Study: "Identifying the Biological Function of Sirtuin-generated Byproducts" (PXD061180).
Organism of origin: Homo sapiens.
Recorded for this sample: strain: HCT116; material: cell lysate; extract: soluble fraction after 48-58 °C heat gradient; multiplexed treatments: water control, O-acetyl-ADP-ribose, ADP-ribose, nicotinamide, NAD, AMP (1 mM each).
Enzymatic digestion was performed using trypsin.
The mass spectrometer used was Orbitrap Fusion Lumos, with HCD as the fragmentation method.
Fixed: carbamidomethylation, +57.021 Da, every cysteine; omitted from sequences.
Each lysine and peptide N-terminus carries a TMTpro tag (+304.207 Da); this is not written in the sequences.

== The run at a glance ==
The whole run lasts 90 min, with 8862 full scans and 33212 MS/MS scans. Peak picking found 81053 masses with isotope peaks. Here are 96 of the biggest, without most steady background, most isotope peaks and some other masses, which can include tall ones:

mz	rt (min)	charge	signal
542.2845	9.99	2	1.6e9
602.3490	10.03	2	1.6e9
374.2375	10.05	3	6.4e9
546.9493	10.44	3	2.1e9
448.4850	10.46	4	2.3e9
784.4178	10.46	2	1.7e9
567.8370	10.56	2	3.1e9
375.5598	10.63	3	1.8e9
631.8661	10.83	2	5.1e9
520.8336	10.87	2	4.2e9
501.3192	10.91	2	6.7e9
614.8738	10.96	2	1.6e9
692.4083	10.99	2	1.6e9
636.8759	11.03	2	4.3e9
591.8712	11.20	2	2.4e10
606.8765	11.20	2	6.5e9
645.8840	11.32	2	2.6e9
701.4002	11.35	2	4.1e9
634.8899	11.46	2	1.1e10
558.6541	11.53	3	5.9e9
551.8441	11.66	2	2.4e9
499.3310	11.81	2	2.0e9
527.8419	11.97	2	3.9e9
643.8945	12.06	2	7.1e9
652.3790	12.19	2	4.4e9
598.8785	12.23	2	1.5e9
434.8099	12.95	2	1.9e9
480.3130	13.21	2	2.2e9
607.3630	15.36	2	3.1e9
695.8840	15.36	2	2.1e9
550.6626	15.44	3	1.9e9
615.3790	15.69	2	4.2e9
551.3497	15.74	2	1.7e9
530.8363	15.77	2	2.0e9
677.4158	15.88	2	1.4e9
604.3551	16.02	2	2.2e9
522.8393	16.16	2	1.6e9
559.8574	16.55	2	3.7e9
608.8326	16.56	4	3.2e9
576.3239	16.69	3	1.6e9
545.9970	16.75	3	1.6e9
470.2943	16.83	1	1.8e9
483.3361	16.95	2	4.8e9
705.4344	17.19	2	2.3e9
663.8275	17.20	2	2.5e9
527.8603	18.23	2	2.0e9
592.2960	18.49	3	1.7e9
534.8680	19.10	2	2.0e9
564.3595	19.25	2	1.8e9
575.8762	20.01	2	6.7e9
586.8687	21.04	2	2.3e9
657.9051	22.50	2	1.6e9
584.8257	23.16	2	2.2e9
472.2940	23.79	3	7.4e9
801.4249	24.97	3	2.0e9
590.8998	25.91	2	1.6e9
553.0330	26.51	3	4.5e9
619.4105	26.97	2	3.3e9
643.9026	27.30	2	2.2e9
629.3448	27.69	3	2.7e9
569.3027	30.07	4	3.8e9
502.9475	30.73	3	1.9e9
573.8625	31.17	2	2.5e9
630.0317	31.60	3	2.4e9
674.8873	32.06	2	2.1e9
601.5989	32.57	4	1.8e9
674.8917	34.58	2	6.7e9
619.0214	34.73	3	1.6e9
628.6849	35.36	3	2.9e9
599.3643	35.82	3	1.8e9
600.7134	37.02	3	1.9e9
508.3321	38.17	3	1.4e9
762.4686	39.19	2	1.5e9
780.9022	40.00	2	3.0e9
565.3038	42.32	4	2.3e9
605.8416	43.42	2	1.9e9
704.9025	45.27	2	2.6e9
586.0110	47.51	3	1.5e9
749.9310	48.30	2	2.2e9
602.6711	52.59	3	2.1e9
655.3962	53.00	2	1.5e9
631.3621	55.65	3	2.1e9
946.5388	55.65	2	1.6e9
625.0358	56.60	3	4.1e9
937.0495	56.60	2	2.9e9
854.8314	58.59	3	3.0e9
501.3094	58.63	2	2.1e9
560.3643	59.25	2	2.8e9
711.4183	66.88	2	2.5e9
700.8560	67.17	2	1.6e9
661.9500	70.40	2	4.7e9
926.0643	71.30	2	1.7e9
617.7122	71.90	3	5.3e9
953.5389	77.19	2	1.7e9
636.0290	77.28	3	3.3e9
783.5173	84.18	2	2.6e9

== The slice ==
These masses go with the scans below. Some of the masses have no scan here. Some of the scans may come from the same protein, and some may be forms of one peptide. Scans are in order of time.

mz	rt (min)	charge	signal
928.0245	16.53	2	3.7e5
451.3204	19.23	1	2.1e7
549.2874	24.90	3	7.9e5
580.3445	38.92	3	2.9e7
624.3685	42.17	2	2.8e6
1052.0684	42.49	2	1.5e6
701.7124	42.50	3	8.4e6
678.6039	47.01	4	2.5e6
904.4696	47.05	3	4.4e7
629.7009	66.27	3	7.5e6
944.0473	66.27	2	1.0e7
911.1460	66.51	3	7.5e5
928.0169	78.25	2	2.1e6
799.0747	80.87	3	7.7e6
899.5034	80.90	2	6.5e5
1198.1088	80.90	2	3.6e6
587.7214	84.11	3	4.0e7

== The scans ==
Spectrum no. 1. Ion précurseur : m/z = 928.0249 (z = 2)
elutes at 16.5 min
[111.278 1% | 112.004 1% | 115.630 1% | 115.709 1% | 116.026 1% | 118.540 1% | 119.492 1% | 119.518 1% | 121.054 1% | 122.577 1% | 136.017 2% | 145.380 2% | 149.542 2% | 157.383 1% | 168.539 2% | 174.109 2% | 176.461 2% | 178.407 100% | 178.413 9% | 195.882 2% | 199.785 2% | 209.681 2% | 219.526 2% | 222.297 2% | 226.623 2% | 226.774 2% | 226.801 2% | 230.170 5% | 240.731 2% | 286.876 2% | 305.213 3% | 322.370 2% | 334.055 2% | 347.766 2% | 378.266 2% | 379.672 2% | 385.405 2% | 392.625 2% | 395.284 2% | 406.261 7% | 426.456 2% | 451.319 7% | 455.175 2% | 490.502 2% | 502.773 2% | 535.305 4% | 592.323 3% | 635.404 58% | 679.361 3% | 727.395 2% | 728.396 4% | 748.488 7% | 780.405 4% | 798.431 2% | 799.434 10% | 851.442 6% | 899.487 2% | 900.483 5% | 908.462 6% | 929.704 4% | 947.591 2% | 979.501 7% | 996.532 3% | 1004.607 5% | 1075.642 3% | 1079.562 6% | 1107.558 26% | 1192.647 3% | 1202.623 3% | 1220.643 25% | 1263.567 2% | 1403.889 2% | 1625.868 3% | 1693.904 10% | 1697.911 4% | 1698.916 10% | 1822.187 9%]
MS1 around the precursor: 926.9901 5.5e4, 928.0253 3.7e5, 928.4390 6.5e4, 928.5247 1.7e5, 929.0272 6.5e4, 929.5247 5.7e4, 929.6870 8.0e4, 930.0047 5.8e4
Assignments: y3 at 635.40 | b9 at 1107.56 | b10 at 1220.64 | b8 at 979.50 | y1 at 451.32 | y4 at 748.49 | b1 at 406.26 | b6 at 851.44 | a9 at 1079.56 | b7 at 908.46 | y7 at 1004.61 | b2 at 535.31 | b5 at 780.41 | b3 at 592.32 | a10 at 1192.65 | b10-H2O at 1202.62 | y8 at 1075.64 | cleaved tag at 305.21 | b4 at 679.36 | a1 at 378.27 | y6 at 947.59
Proposed peptide: TEGSTAGAQIPSK
Match confidence: confident
Protein: DNA-binding protein RFX7 (RFX7, Q2KHR2)

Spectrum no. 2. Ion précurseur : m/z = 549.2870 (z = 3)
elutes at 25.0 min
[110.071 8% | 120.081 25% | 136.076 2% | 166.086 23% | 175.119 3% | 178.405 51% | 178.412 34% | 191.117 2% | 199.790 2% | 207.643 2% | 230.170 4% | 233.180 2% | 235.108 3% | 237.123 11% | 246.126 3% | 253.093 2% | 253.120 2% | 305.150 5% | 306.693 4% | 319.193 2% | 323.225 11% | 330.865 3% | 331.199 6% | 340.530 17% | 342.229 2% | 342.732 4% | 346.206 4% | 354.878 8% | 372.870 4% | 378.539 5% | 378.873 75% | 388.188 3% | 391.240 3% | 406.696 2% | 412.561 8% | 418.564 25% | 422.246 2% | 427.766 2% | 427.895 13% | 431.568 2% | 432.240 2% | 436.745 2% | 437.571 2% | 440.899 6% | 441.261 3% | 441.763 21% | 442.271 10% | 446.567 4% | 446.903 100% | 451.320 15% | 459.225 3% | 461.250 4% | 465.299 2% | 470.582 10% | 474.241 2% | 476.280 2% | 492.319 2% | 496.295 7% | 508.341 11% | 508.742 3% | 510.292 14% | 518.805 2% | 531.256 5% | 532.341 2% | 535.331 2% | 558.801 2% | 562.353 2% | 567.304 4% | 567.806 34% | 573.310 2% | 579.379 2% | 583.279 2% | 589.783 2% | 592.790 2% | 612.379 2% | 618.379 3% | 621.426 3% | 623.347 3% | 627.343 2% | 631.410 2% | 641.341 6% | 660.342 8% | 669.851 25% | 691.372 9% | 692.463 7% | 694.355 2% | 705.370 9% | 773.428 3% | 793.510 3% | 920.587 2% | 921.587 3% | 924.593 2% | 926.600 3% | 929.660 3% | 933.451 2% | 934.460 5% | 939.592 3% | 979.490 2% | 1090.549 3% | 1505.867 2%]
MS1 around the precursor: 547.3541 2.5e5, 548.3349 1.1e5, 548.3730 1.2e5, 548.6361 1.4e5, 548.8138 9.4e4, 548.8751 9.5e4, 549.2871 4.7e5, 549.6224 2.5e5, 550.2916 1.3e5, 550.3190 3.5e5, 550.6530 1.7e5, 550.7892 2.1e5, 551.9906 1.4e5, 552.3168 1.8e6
Assignments: none
Proposed peptide: none found

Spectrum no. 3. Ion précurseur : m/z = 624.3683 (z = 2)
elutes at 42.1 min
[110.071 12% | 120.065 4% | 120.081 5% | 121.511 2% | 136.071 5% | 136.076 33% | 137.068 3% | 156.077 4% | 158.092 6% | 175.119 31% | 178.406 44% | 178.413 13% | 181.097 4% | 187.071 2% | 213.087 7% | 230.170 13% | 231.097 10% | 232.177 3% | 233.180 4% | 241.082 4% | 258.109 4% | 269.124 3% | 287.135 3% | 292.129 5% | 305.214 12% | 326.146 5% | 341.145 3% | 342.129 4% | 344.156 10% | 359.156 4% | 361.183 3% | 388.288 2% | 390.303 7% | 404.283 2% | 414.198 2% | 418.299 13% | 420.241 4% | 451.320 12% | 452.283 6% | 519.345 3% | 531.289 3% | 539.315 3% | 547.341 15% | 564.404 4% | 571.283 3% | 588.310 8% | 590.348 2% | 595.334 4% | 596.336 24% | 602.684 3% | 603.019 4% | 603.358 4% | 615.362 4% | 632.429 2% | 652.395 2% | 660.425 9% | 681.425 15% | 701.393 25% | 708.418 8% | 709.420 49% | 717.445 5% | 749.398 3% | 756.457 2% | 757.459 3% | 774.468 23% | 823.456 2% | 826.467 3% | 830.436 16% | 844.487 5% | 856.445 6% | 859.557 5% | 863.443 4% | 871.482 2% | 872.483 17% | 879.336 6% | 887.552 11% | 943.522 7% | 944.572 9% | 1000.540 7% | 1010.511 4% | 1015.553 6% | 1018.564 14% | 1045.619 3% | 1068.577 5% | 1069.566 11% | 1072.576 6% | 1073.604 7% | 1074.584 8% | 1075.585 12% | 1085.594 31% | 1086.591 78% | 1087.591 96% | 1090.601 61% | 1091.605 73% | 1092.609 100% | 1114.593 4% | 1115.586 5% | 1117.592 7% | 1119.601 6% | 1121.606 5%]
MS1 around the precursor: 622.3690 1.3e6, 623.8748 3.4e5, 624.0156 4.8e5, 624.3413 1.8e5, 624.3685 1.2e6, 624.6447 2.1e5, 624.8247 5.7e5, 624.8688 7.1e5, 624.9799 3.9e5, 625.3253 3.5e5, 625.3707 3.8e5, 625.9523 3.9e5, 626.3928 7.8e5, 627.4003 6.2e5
Assignments: y1 at 175.12 | y7 at 701.39 | b5 at 774.47 | y8 at 830.44 | b2 at 547.34 | b1 at 418.30 | cleaved tag at 305.21 | b6 at 887.55 | y3-NH3 at 344.16 | b3 at 660.43 | b7 at 944.57 | y6 at 588.31 | a1 at 390.30 | y1-NH3 at 158.09 | a6 at 859.56 | b4 at 717.45 | parent-H2O(2+) at 615.36 | y5 at 531.29 | y3 at 361.18 | a2 at 519.35 | y6-NH3 at 571.28 | y2-NH3 at 287.14 | a3 at 632.43 | b5-H2O at 756.46
Proposed peptide: LELGGLGER
Match confidence: confident
Protein: Sodium/potassium-transporting ATPase subunit alpha-1 (ATP1A1, P05023) (or a close relative)

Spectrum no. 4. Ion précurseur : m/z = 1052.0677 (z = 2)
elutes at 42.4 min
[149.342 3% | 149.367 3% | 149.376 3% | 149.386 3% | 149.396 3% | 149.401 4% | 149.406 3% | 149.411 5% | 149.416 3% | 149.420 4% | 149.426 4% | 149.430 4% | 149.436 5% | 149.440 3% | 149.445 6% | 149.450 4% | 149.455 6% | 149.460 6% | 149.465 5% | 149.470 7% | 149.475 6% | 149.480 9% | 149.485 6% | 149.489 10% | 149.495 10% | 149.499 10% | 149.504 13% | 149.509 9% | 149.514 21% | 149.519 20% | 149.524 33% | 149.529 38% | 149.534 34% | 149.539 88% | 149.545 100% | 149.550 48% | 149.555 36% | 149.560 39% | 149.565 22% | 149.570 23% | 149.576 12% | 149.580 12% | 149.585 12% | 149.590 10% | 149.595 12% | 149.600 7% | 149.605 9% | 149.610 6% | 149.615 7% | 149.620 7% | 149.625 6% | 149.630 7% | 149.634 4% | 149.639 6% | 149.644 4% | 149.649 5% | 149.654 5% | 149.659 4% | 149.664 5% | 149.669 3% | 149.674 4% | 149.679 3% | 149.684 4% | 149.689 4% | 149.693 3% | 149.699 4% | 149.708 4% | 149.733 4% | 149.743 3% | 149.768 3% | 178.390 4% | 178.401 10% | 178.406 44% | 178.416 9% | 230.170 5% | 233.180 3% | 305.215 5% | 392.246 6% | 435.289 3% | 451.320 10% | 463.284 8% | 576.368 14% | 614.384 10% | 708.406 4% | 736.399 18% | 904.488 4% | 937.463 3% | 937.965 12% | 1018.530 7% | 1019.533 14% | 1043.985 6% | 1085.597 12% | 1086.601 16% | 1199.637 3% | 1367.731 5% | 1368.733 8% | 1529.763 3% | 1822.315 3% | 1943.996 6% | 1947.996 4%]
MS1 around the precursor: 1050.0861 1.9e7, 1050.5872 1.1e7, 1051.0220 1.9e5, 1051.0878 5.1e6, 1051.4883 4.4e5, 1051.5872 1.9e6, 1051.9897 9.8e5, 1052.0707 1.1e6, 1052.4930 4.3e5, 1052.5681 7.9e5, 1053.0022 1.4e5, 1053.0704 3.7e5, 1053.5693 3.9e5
Assignments: b4 at 736.40 | y6 isotope at 1086.60 | b3 at 576.37 | y6 at 1085.60 | y2 at 614.38 | y1 at 451.32 | b2 at 463.28 | b7 at 1018.53 | b1 at 392.25 | cleaved tag at 305.22 | y9 at 1367.73 | a4 at 708.41 | b6 at 904.49 | y7 at 1199.64 | a2 at 435.29
Proposed peptide: SALCPANPTCIYK
Match confidence: leaning
Protein: Nuclear cap-binding protein subunit 1 (NCBP1, Q09161), if the peptide is right

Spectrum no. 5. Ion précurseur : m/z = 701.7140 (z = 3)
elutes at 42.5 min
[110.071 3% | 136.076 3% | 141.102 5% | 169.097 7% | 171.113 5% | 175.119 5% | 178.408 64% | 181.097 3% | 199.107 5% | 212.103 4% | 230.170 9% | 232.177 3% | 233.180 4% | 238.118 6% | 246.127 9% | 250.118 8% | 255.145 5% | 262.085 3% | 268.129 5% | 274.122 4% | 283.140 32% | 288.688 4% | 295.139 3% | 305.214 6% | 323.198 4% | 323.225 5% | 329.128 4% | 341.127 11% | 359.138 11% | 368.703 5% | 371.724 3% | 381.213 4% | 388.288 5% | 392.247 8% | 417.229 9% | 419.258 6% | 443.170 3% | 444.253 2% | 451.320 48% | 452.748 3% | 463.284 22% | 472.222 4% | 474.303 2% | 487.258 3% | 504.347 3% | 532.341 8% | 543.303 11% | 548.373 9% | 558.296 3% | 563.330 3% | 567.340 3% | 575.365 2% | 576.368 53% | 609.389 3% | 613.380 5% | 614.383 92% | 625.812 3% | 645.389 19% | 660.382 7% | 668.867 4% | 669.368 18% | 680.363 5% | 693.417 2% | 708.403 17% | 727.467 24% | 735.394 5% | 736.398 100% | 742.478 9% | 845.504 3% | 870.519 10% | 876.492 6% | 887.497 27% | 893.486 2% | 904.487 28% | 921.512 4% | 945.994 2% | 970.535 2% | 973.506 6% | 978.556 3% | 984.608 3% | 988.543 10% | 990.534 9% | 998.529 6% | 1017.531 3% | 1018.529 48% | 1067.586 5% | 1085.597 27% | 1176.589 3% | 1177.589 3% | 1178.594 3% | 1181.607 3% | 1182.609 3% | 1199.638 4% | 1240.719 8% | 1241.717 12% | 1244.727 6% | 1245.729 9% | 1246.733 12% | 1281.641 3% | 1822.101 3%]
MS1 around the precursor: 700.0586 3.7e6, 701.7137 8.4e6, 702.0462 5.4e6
Assignments: b4 at 736.40 | y2 at 614.38 | b3 at 576.37 | b7 at 1018.53 | y1 at 451.32 | PAN internal at 283.14 | b6 at 904.49 | y4 at 887.50 | y6 at 1085.60 | y3 at 727.47 | b2 at 463.28 | a4 at 708.40 | y6(2+) at 543.30 | PTC-H2O internal at 341.13 | PTC internal at 359.14 | y5 at 988.54 | LC-CO internal at 246.13 | a7 at 990.53 | a3 at 548.37 | b1 at 392.25 | PA internal at 169.10 | a6 at 876.49 | cleaved tag at 305.21 | PT internal at 199.11 | y6-H2O at 1067.59 | PT-CO internal at 171.11 | PA-CO internal at 141.10 | PTCI internal at 472.22 | LC internal at 274.12 | NP internal at 212.10 | y7 at 1199.64 | CPA internal at 329.13 | Y immonium at 136.08 | y7-NH3 at 1182.61 | PT-H2O internal at 181.10 | TC internal at 262.09 | CPAN internal at 443.17 | y4(2+) at 444.25 | y5-H2O at 970.54
Proposed peptide: SALCPANPTCIYK
Match confidence: confident
Protein: Nuclear cap-binding protein subunit 1 (NCBP1, Q09161)

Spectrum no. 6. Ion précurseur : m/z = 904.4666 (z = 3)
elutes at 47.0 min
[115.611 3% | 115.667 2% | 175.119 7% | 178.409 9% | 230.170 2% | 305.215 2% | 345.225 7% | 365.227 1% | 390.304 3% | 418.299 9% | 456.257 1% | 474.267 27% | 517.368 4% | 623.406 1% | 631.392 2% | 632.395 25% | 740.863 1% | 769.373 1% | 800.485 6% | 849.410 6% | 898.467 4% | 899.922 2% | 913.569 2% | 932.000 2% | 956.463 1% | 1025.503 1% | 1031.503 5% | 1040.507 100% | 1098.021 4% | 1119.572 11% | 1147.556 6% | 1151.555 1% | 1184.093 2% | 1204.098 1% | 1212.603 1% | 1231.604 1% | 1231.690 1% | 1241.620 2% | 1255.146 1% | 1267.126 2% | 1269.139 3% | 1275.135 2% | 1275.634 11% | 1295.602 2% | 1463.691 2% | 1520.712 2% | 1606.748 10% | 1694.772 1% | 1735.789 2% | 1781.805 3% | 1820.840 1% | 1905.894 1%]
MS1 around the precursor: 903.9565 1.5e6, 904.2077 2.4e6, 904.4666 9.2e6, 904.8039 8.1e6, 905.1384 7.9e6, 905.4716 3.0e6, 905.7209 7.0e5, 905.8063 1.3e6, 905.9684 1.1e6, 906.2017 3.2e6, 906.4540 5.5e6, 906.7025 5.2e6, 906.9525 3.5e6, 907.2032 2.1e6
Assignments: y20(2+) at 1040.51 | y4 at 474.27 | b3 at 632.40 | b19(2+) at 1119.57 | y15-H2O at 1606.75 | b1 at 418.30 | y3 at 345.23 | y1 at 175.12 | y22(2+) at 1147.56 | b5 at 800.49 | y7 at 849.41 | y20-H2O(2+) at 1031.50 | b2 at 517.37 | parent-H2O(3+) at 898.47 | y21(2+) at 1098.02 | a1 at 390.30 | b22(2+) at 1269.14 | y17-NH3 at 1781.81 | b16(2+) at 932.00 | b6 at 913.57 | y11-NH3 at 1295.60 | cleaved tag at 305.22 | b20(2+) at 1184.09 | y13-NH3 at 1463.69 | y17(2+) at 899.92 | y14-NH3 at 1520.71 | y9-NH3 at 1151.56 | y16-NH3 at 1694.77 | b21(2+) at 1212.60 | y13(2+) at 740.86 | y14(2+) at 769.37 | y4-H2O at 456.26 | b10 at 1231.69 | b21-NH3(2+) at 1204.10 | y18(2+) at 956.46
Proposed peptide: IVDPAISSSGPAGSYRPYDEGLR
Match confidence: confident
Protein: Lysosomal alpha-glucosidase (GAA, P10253)

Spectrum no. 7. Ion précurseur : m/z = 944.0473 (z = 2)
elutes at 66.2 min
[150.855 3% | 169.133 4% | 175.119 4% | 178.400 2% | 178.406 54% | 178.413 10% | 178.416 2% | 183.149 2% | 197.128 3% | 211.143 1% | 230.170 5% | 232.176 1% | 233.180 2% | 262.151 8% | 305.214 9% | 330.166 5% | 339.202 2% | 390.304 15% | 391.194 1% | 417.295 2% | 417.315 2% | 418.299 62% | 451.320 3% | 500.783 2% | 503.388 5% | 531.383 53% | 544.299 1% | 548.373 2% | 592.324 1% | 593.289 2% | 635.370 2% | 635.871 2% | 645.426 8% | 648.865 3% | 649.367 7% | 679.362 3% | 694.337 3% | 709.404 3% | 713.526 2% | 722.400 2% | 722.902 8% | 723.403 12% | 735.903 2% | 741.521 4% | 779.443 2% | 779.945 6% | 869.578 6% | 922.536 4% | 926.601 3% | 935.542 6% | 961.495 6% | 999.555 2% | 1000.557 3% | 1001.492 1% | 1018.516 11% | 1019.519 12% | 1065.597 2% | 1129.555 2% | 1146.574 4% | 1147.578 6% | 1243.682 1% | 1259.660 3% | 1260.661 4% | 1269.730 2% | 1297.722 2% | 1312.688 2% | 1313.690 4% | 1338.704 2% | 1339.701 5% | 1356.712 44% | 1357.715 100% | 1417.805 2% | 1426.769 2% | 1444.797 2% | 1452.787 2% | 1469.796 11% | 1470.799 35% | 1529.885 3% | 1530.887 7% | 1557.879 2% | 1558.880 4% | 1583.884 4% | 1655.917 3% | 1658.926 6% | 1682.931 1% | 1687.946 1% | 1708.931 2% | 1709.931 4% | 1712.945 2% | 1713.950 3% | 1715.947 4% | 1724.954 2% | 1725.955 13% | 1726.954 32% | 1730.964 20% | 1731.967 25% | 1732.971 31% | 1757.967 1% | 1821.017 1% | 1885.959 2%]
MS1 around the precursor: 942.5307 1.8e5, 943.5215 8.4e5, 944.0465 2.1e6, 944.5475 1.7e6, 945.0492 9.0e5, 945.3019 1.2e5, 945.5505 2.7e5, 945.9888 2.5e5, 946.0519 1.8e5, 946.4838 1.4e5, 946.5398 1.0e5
Assignments: b1 at 418.30 | b2 at 531.38 | y13 at 1356.71 | a1 at 390.30 | y10 isotope at 1019.52 | y14 at 1469.80 | y10 at 1018.52 | cleaved tag at 305.21 | y2 at 262.15 | parent-NH3(2+) at 935.54 | y9 at 961.50 | b5 at 869.58 | a2 at 503.39 | y12 isotope at 1260.66 | y11 at 1146.57 | b4 at 741.52 | y1 at 175.12 | b6 at 926.60 | y6 at 694.34 | y12 at 1259.66 | y11-NH3 at 1129.56 | y13-H2O at 1338.70 | y5 at 593.29 | a4 at 713.53 | PLQ internal at 339.20 | y10-NH3 at 1001.49 | y3 at 391.19
Proposed peptide: IIPLQGPGLTTTESR
Match confidence: confident
Protein: Lysosomal alpha-glucosidase (GAA, P10253)

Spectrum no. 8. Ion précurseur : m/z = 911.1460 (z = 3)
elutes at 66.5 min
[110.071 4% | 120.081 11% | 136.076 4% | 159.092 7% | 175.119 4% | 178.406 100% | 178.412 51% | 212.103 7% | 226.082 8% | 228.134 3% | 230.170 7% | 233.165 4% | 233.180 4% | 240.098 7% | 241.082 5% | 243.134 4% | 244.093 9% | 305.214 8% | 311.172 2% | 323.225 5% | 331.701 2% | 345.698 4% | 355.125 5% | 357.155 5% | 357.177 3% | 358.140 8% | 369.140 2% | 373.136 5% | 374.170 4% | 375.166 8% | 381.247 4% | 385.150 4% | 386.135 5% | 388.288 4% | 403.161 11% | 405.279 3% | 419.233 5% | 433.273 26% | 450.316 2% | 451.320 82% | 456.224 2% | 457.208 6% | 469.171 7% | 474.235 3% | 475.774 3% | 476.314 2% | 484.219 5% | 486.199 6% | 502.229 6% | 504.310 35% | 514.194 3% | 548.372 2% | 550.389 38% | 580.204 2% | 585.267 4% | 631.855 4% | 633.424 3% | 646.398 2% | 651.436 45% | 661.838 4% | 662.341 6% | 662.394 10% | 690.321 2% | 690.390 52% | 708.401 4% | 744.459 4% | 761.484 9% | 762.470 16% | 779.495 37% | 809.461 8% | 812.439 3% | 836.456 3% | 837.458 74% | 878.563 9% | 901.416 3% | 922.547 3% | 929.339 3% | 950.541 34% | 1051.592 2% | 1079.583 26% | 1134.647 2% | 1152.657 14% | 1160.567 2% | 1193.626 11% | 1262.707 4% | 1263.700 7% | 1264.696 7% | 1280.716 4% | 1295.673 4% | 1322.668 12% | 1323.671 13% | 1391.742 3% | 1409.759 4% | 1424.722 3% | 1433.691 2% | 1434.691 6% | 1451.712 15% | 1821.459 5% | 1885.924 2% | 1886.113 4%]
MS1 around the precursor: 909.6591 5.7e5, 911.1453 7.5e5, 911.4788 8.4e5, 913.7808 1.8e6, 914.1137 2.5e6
Assignments: y1 at 451.32 | b4 at 837.46 | b3 at 690.39 | y3 at 651.44 | y2 at 550.39 | y4 at 779.50 | b2 at 504.31 | b5 at 950.54 | b1 at 433.27 | b6 at 1079.58 | y4-NH3 at 762.47 | b9 at 1451.71 | y7 at 1152.66 | b8 isotope at 1323.67 | b8 at 1322.67 | b7 at 1193.63 | F immonium at 120.08 | QE(-18.01)Y internal at 403.16 | a3 at 662.39 | EN internal at 244.09 | y5 at 878.56 | y4-H2O at 761.48 | cleaved tag at 305.21 | EN-H2O internal at 226.08 | a4 at 809.46 | QE(-18.01) internal at 240.10 | y8-NH3 isotope at 1264.70 | QE(-18.01)-CO internal at 212.10 | W immonium at 159.09 | y8-NH3 at 1263.70 | QE(-18.01)YV internal at 502.23 | b9-NH3 at 1434.69 | ENE-H2O internal at 355.13 | ENE internal at 373.14 | y8 at 1280.72 | QE(-18.01)Y-H2O internal at 385.15 | y4-H2O(2+) at 381.25 | Y immonium at 136.08 | y8-H2O at 1262.71 | IE internal at 243.13 | E(-18.01)YV internal at 374.17 | y9 at 1409.76 | y8-H2O(2+) at 631.86 | VQ internal at 228.13 | y3-H2O at 633.42 | IEN internal at 357.18 | a5 at 922.55 | a1 at 405.28 | y9-H2O at 1391.74 | EQE(-18.01) internal at 369.14 | a2 at 476.31 | a6 at 1051.59 | y7-H2O at 1134.65 | b9-H2O at 1433.69
Proposed peptide: QAWFIENEEQE(-18.01)YVQTVK
Match confidence: fairly confident
Protein: Annexin A1 (ANXA1, P04083)

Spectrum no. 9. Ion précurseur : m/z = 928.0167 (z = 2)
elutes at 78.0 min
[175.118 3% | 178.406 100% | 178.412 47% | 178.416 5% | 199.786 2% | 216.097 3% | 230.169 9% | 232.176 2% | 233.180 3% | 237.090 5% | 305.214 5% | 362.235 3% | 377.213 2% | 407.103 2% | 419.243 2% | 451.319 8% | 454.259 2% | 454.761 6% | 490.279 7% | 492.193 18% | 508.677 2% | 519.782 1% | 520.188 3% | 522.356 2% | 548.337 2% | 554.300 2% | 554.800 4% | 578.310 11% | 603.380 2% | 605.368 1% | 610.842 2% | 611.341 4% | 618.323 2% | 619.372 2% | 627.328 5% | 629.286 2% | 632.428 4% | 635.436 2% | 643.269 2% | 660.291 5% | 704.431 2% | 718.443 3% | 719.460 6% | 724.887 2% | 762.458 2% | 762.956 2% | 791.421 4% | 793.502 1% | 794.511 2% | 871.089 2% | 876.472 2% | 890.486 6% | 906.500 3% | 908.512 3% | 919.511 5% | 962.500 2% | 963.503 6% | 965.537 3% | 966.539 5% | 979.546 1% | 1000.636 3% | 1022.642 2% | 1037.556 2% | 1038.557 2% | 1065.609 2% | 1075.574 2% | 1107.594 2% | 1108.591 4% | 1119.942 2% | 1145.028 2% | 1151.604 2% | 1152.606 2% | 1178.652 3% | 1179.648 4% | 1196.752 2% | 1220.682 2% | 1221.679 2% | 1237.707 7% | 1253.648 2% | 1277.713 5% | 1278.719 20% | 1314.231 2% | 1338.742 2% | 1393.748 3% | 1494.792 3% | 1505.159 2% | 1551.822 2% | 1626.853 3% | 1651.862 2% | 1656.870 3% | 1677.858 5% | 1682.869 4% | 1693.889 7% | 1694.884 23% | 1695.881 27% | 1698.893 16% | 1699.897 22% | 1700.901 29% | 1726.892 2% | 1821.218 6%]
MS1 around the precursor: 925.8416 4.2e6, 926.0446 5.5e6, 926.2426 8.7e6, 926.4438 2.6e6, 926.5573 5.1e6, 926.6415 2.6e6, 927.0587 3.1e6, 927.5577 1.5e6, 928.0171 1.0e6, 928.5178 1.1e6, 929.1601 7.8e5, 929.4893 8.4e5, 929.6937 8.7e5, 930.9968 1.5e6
Assignments: b3 at 578.31 | b6 at 890.49 | y11 at 1277.71 | cleaved tag at 305.21 | b5 at 791.42 | b1 at 362.24 | y1 at 175.12 | y10 at 1178.65 | y8 at 965.54 | y5 at 603.38 | b8 isotope at 1152.61 | b8 at 1151.60 | y6 at 704.43 | y3 at 377.21 | b7 at 1037.56
Proposed peptide: GTDVNVFNTILTTR
Match confidence: fairly confident
Protein: Annexin A1 (ANXA1, P04083)

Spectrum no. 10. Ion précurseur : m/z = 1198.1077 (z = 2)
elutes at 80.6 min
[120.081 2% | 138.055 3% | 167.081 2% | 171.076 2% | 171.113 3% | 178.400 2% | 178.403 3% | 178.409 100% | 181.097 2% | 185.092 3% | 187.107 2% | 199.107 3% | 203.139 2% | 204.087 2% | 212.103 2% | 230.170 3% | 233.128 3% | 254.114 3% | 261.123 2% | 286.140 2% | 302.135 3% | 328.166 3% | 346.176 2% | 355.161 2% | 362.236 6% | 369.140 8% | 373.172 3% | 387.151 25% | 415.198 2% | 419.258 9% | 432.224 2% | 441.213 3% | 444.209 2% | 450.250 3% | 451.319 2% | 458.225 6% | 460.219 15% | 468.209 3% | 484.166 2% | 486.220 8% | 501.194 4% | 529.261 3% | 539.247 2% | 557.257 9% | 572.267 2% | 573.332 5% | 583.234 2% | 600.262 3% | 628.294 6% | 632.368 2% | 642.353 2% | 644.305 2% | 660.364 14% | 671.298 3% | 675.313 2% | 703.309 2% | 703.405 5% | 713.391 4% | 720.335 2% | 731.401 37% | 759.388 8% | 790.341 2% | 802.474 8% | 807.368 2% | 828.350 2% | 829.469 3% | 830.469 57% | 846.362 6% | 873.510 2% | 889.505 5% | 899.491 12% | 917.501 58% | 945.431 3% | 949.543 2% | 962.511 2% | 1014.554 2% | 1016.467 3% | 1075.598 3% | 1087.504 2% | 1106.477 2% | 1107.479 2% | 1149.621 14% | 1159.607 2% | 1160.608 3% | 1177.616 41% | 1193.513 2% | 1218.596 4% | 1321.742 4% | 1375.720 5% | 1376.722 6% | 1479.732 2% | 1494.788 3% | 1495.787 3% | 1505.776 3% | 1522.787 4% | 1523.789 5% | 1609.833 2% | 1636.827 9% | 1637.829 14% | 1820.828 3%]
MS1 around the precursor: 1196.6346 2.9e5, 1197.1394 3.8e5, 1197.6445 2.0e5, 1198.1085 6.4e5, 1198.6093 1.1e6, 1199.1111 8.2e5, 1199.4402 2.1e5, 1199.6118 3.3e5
Assignments: b8 at 917.50 | b7 at 830.47 | b10 at 1177.62 | b6 at 731.40 | PSSD internal at 387.15 | PTFN internal at 460.22 | a10 at 1149.62 | b14 isotope at 1637.83 | b5 at 660.36 | b8-H2O at 899.49 | PSSDVA internal at 557.26 | b14 at 1636.83 | b2 at 419.26 | y8 at 759.39 | a7 at 802.47 | PSSDV internal at 486.22 | b12 isotope at 1376.72 | b1 at 362.24 | b12 at 1375.72 | a6 at 703.41 | b13 isotope at 1523.79 | b4 at 573.33 | a8 at 889.51 | b6-H2O at 713.39 | b13 at 1522.79 | y12 at 1218.60 | SDVA internal at 373.17 | SP internal at 185.09 | PT internal at 199.11 | PTF-H2O internal at 328.17 | a13 isotope at 1495.79 | b10-H2O isotope at 1160.61 | SDV internal at 302.14 | AV internal at 171.11 | PY-CO internal at 233.13 | a13 at 1494.79 | PYPTFN internal at 720.34 | b5-H2O at 642.35 | NP internal at 212.10 | PTF internal at 346.18 | a5 at 632.37 | b10-H2O at 1159.61 | PT-H2O internal at 181.10 | PY internal at 261.12 | VS internal at 187.11 | b9 at 1014.55 | DVA internal at 286.14 | PTFNPS internal at 644.31 | SP-H2O internal at 167.08 | F immonium at 120.08 | y2 at 203.14
Proposed peptide: GGPGSAVSPYPTFNPSSDVAAL
Match confidence: confident
Protein: Annexin A1 (ANXA1, P04083)

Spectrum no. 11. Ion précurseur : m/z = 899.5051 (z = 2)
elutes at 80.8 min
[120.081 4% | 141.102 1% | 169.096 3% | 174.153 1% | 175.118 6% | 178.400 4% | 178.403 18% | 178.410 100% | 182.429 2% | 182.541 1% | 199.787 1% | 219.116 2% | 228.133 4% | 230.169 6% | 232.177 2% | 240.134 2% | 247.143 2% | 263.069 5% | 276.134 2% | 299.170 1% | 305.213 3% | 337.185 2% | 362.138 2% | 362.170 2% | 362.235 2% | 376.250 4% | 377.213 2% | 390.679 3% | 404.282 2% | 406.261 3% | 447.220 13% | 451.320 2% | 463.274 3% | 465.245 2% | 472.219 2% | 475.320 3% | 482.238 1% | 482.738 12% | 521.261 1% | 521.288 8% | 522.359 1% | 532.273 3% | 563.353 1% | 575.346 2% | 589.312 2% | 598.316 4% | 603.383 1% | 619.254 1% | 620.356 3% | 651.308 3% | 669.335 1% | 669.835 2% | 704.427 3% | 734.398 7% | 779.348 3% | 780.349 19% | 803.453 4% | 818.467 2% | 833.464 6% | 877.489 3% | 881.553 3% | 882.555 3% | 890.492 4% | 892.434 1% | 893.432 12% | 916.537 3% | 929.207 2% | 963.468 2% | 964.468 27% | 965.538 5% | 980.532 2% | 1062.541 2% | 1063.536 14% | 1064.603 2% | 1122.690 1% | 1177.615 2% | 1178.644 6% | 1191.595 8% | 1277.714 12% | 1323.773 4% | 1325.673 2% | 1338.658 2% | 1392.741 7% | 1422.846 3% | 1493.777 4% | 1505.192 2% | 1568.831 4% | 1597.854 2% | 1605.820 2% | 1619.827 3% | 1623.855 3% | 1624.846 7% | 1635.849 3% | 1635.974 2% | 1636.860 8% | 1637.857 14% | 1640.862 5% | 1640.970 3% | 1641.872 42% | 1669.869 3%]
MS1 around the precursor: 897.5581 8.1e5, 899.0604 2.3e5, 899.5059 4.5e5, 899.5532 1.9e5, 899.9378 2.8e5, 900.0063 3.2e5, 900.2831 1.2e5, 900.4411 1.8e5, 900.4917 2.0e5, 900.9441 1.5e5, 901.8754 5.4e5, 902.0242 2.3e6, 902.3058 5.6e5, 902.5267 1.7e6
Compared with scan 9, the neutral mass is about 57.02 Da lighter. The peaks in common include that scan's y1, y3, y5, y6, y8, y10 and y11. Shifted by that mass: that scan's b3 to 521.29 (b2 here), b5 to 734.40 (b4 here), b6 to 833.46 (b5 here), b7 to 980.53 (b6 here).
Assignments: y11 at 1277.71 | b2 at 521.29 | b4 at 734.40 | y12 at 1392.74 | y1 at 175.12 | b5 at 833.46 | y10 at 1178.64 | y8 at 965.54 | F immonium at 120.08 | parent-H2O(2+) at 890.49 | b3 at 620.36 | b1 at 406.26 | cleaved tag at 305.21 | y6 at 704.43 | b6 at 980.53 | y7 at 818.47 | y3 at 377.21 | b8-H2O at 1177.62 | y9 at 1064.60 | y5 at 603.38
Proposed peptide: TDVNVFNTILTTR
Match confidence: confident
Protein: Annexin A1 (ANXA1, P04083)

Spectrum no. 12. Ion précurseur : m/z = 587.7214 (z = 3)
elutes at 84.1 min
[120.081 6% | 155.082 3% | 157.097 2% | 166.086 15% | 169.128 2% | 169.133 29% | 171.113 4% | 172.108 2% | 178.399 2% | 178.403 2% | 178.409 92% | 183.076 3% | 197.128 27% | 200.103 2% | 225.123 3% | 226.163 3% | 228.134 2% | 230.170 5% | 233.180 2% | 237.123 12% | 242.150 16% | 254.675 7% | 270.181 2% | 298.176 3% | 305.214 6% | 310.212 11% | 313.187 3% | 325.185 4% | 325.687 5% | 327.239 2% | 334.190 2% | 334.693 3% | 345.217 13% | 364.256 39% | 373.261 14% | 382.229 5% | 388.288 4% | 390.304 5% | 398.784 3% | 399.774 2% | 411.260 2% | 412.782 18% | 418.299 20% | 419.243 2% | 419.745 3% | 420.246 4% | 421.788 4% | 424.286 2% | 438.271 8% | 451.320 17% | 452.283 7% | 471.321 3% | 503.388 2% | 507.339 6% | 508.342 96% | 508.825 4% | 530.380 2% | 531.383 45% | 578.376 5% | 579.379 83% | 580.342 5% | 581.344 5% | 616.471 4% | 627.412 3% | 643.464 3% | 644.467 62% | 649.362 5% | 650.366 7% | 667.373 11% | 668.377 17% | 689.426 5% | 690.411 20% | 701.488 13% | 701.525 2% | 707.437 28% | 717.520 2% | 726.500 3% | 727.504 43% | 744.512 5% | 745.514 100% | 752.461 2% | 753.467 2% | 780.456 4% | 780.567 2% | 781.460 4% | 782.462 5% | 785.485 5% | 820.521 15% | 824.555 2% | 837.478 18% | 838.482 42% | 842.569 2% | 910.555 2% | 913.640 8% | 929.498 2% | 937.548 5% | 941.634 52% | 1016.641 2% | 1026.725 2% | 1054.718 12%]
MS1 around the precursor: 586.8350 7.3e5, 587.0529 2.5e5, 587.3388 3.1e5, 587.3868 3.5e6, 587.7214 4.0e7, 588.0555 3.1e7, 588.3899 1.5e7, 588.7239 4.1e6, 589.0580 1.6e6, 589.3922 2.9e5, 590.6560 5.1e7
Assignments: b4 at 745.51 | y2 at 508.34 | y3 at 579.38 | b3 at 644.47 | b6 at 941.63 | b2 at 531.38 | b4-H2O at 727.50 | PV-CO internal at 169.13 | y4 at 707.44 | PV internal at 197.13 | y4-NH3 at 690.41 | b1 at 418.30 | y1 at 451.32 | LQ internal at 242.15 | y5 at 820.52 | b7 at 1054.72 | PVL internal at 310.21 | PVLQ internal at 438.27 | a6 at 913.64 | y2(2+) at 254.68 | cleaved tag at 305.21 | y4-H2O at 689.43 | a1 at 390.30 | y7(2+) at 508.83 | a3 at 616.47 | y1(2+) at 226.16 | TPV internal at 298.18 | LQA internal at 313.19 | QA-CO internal at 172.11 | ITPV internal at 411.26 | a2 at 503.39 | QA internal at 200.10 | b5-H2O at 824.56 | b5 at 842.57 | a4 at 717.52 | a7 at 1026.73 | y7 at 1016.64
Proposed peptide: LLITPVLQAGK
Match confidence: confident
Protein: Lysosomal alpha-glucosidase (GAA, P10253)

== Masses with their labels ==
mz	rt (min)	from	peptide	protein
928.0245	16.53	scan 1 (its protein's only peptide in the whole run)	TEGSTAGAQIPSK	RFX7 (rests on one peptide)
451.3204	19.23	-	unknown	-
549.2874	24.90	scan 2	unknown	-
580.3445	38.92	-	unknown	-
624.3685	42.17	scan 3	LELGGLGER	ATP1A1 (or a close relative)
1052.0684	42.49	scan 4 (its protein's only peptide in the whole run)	SALCPANPTCIYK (uncertain)	NCBP1, if the peptide is right (rests on one peptide)
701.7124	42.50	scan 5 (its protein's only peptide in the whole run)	SALCPANPTCIYK	NCBP1 (rests on one peptide)
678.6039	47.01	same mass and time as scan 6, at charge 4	IVDPAISSSGPAGSYRPYDEGLR	GAA
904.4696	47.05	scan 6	IVDPAISSSGPAGSYRPYDEGLR	GAA
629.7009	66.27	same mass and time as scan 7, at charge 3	IIPLQGPGLTTTESR	GAA
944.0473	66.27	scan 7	IIPLQGPGLTTTESR	GAA
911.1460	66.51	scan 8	QAWFIENEEQE(-18.01)YVQTVK	ANXA1
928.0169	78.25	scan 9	GTDVNVFNTILTTR	ANXA1
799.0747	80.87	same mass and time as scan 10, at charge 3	GGPGSAVSPYPTFNPSSDVAAL	ANXA1
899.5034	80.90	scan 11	TDVNVFNTILTTR	ANXA1
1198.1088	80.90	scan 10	GGPGSAVSPYPTFNPSSDVAAL	ANXA1
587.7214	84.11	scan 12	LLITPVLQAGK	GAA

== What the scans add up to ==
- Scans 6, 7 and 12: 3 peptides of Lysosomal alpha-glucosidase (GAA, P10253). These scans cover residues 441-463, 750-760 and 823-837 of its 952 residues.
- Scans 8, 9, 10 and 11: 4 peptides of Annexin A1 (ANXA1, P04083). These scans cover residues 10-26, 30-51 and 215-228 of its 346 residues.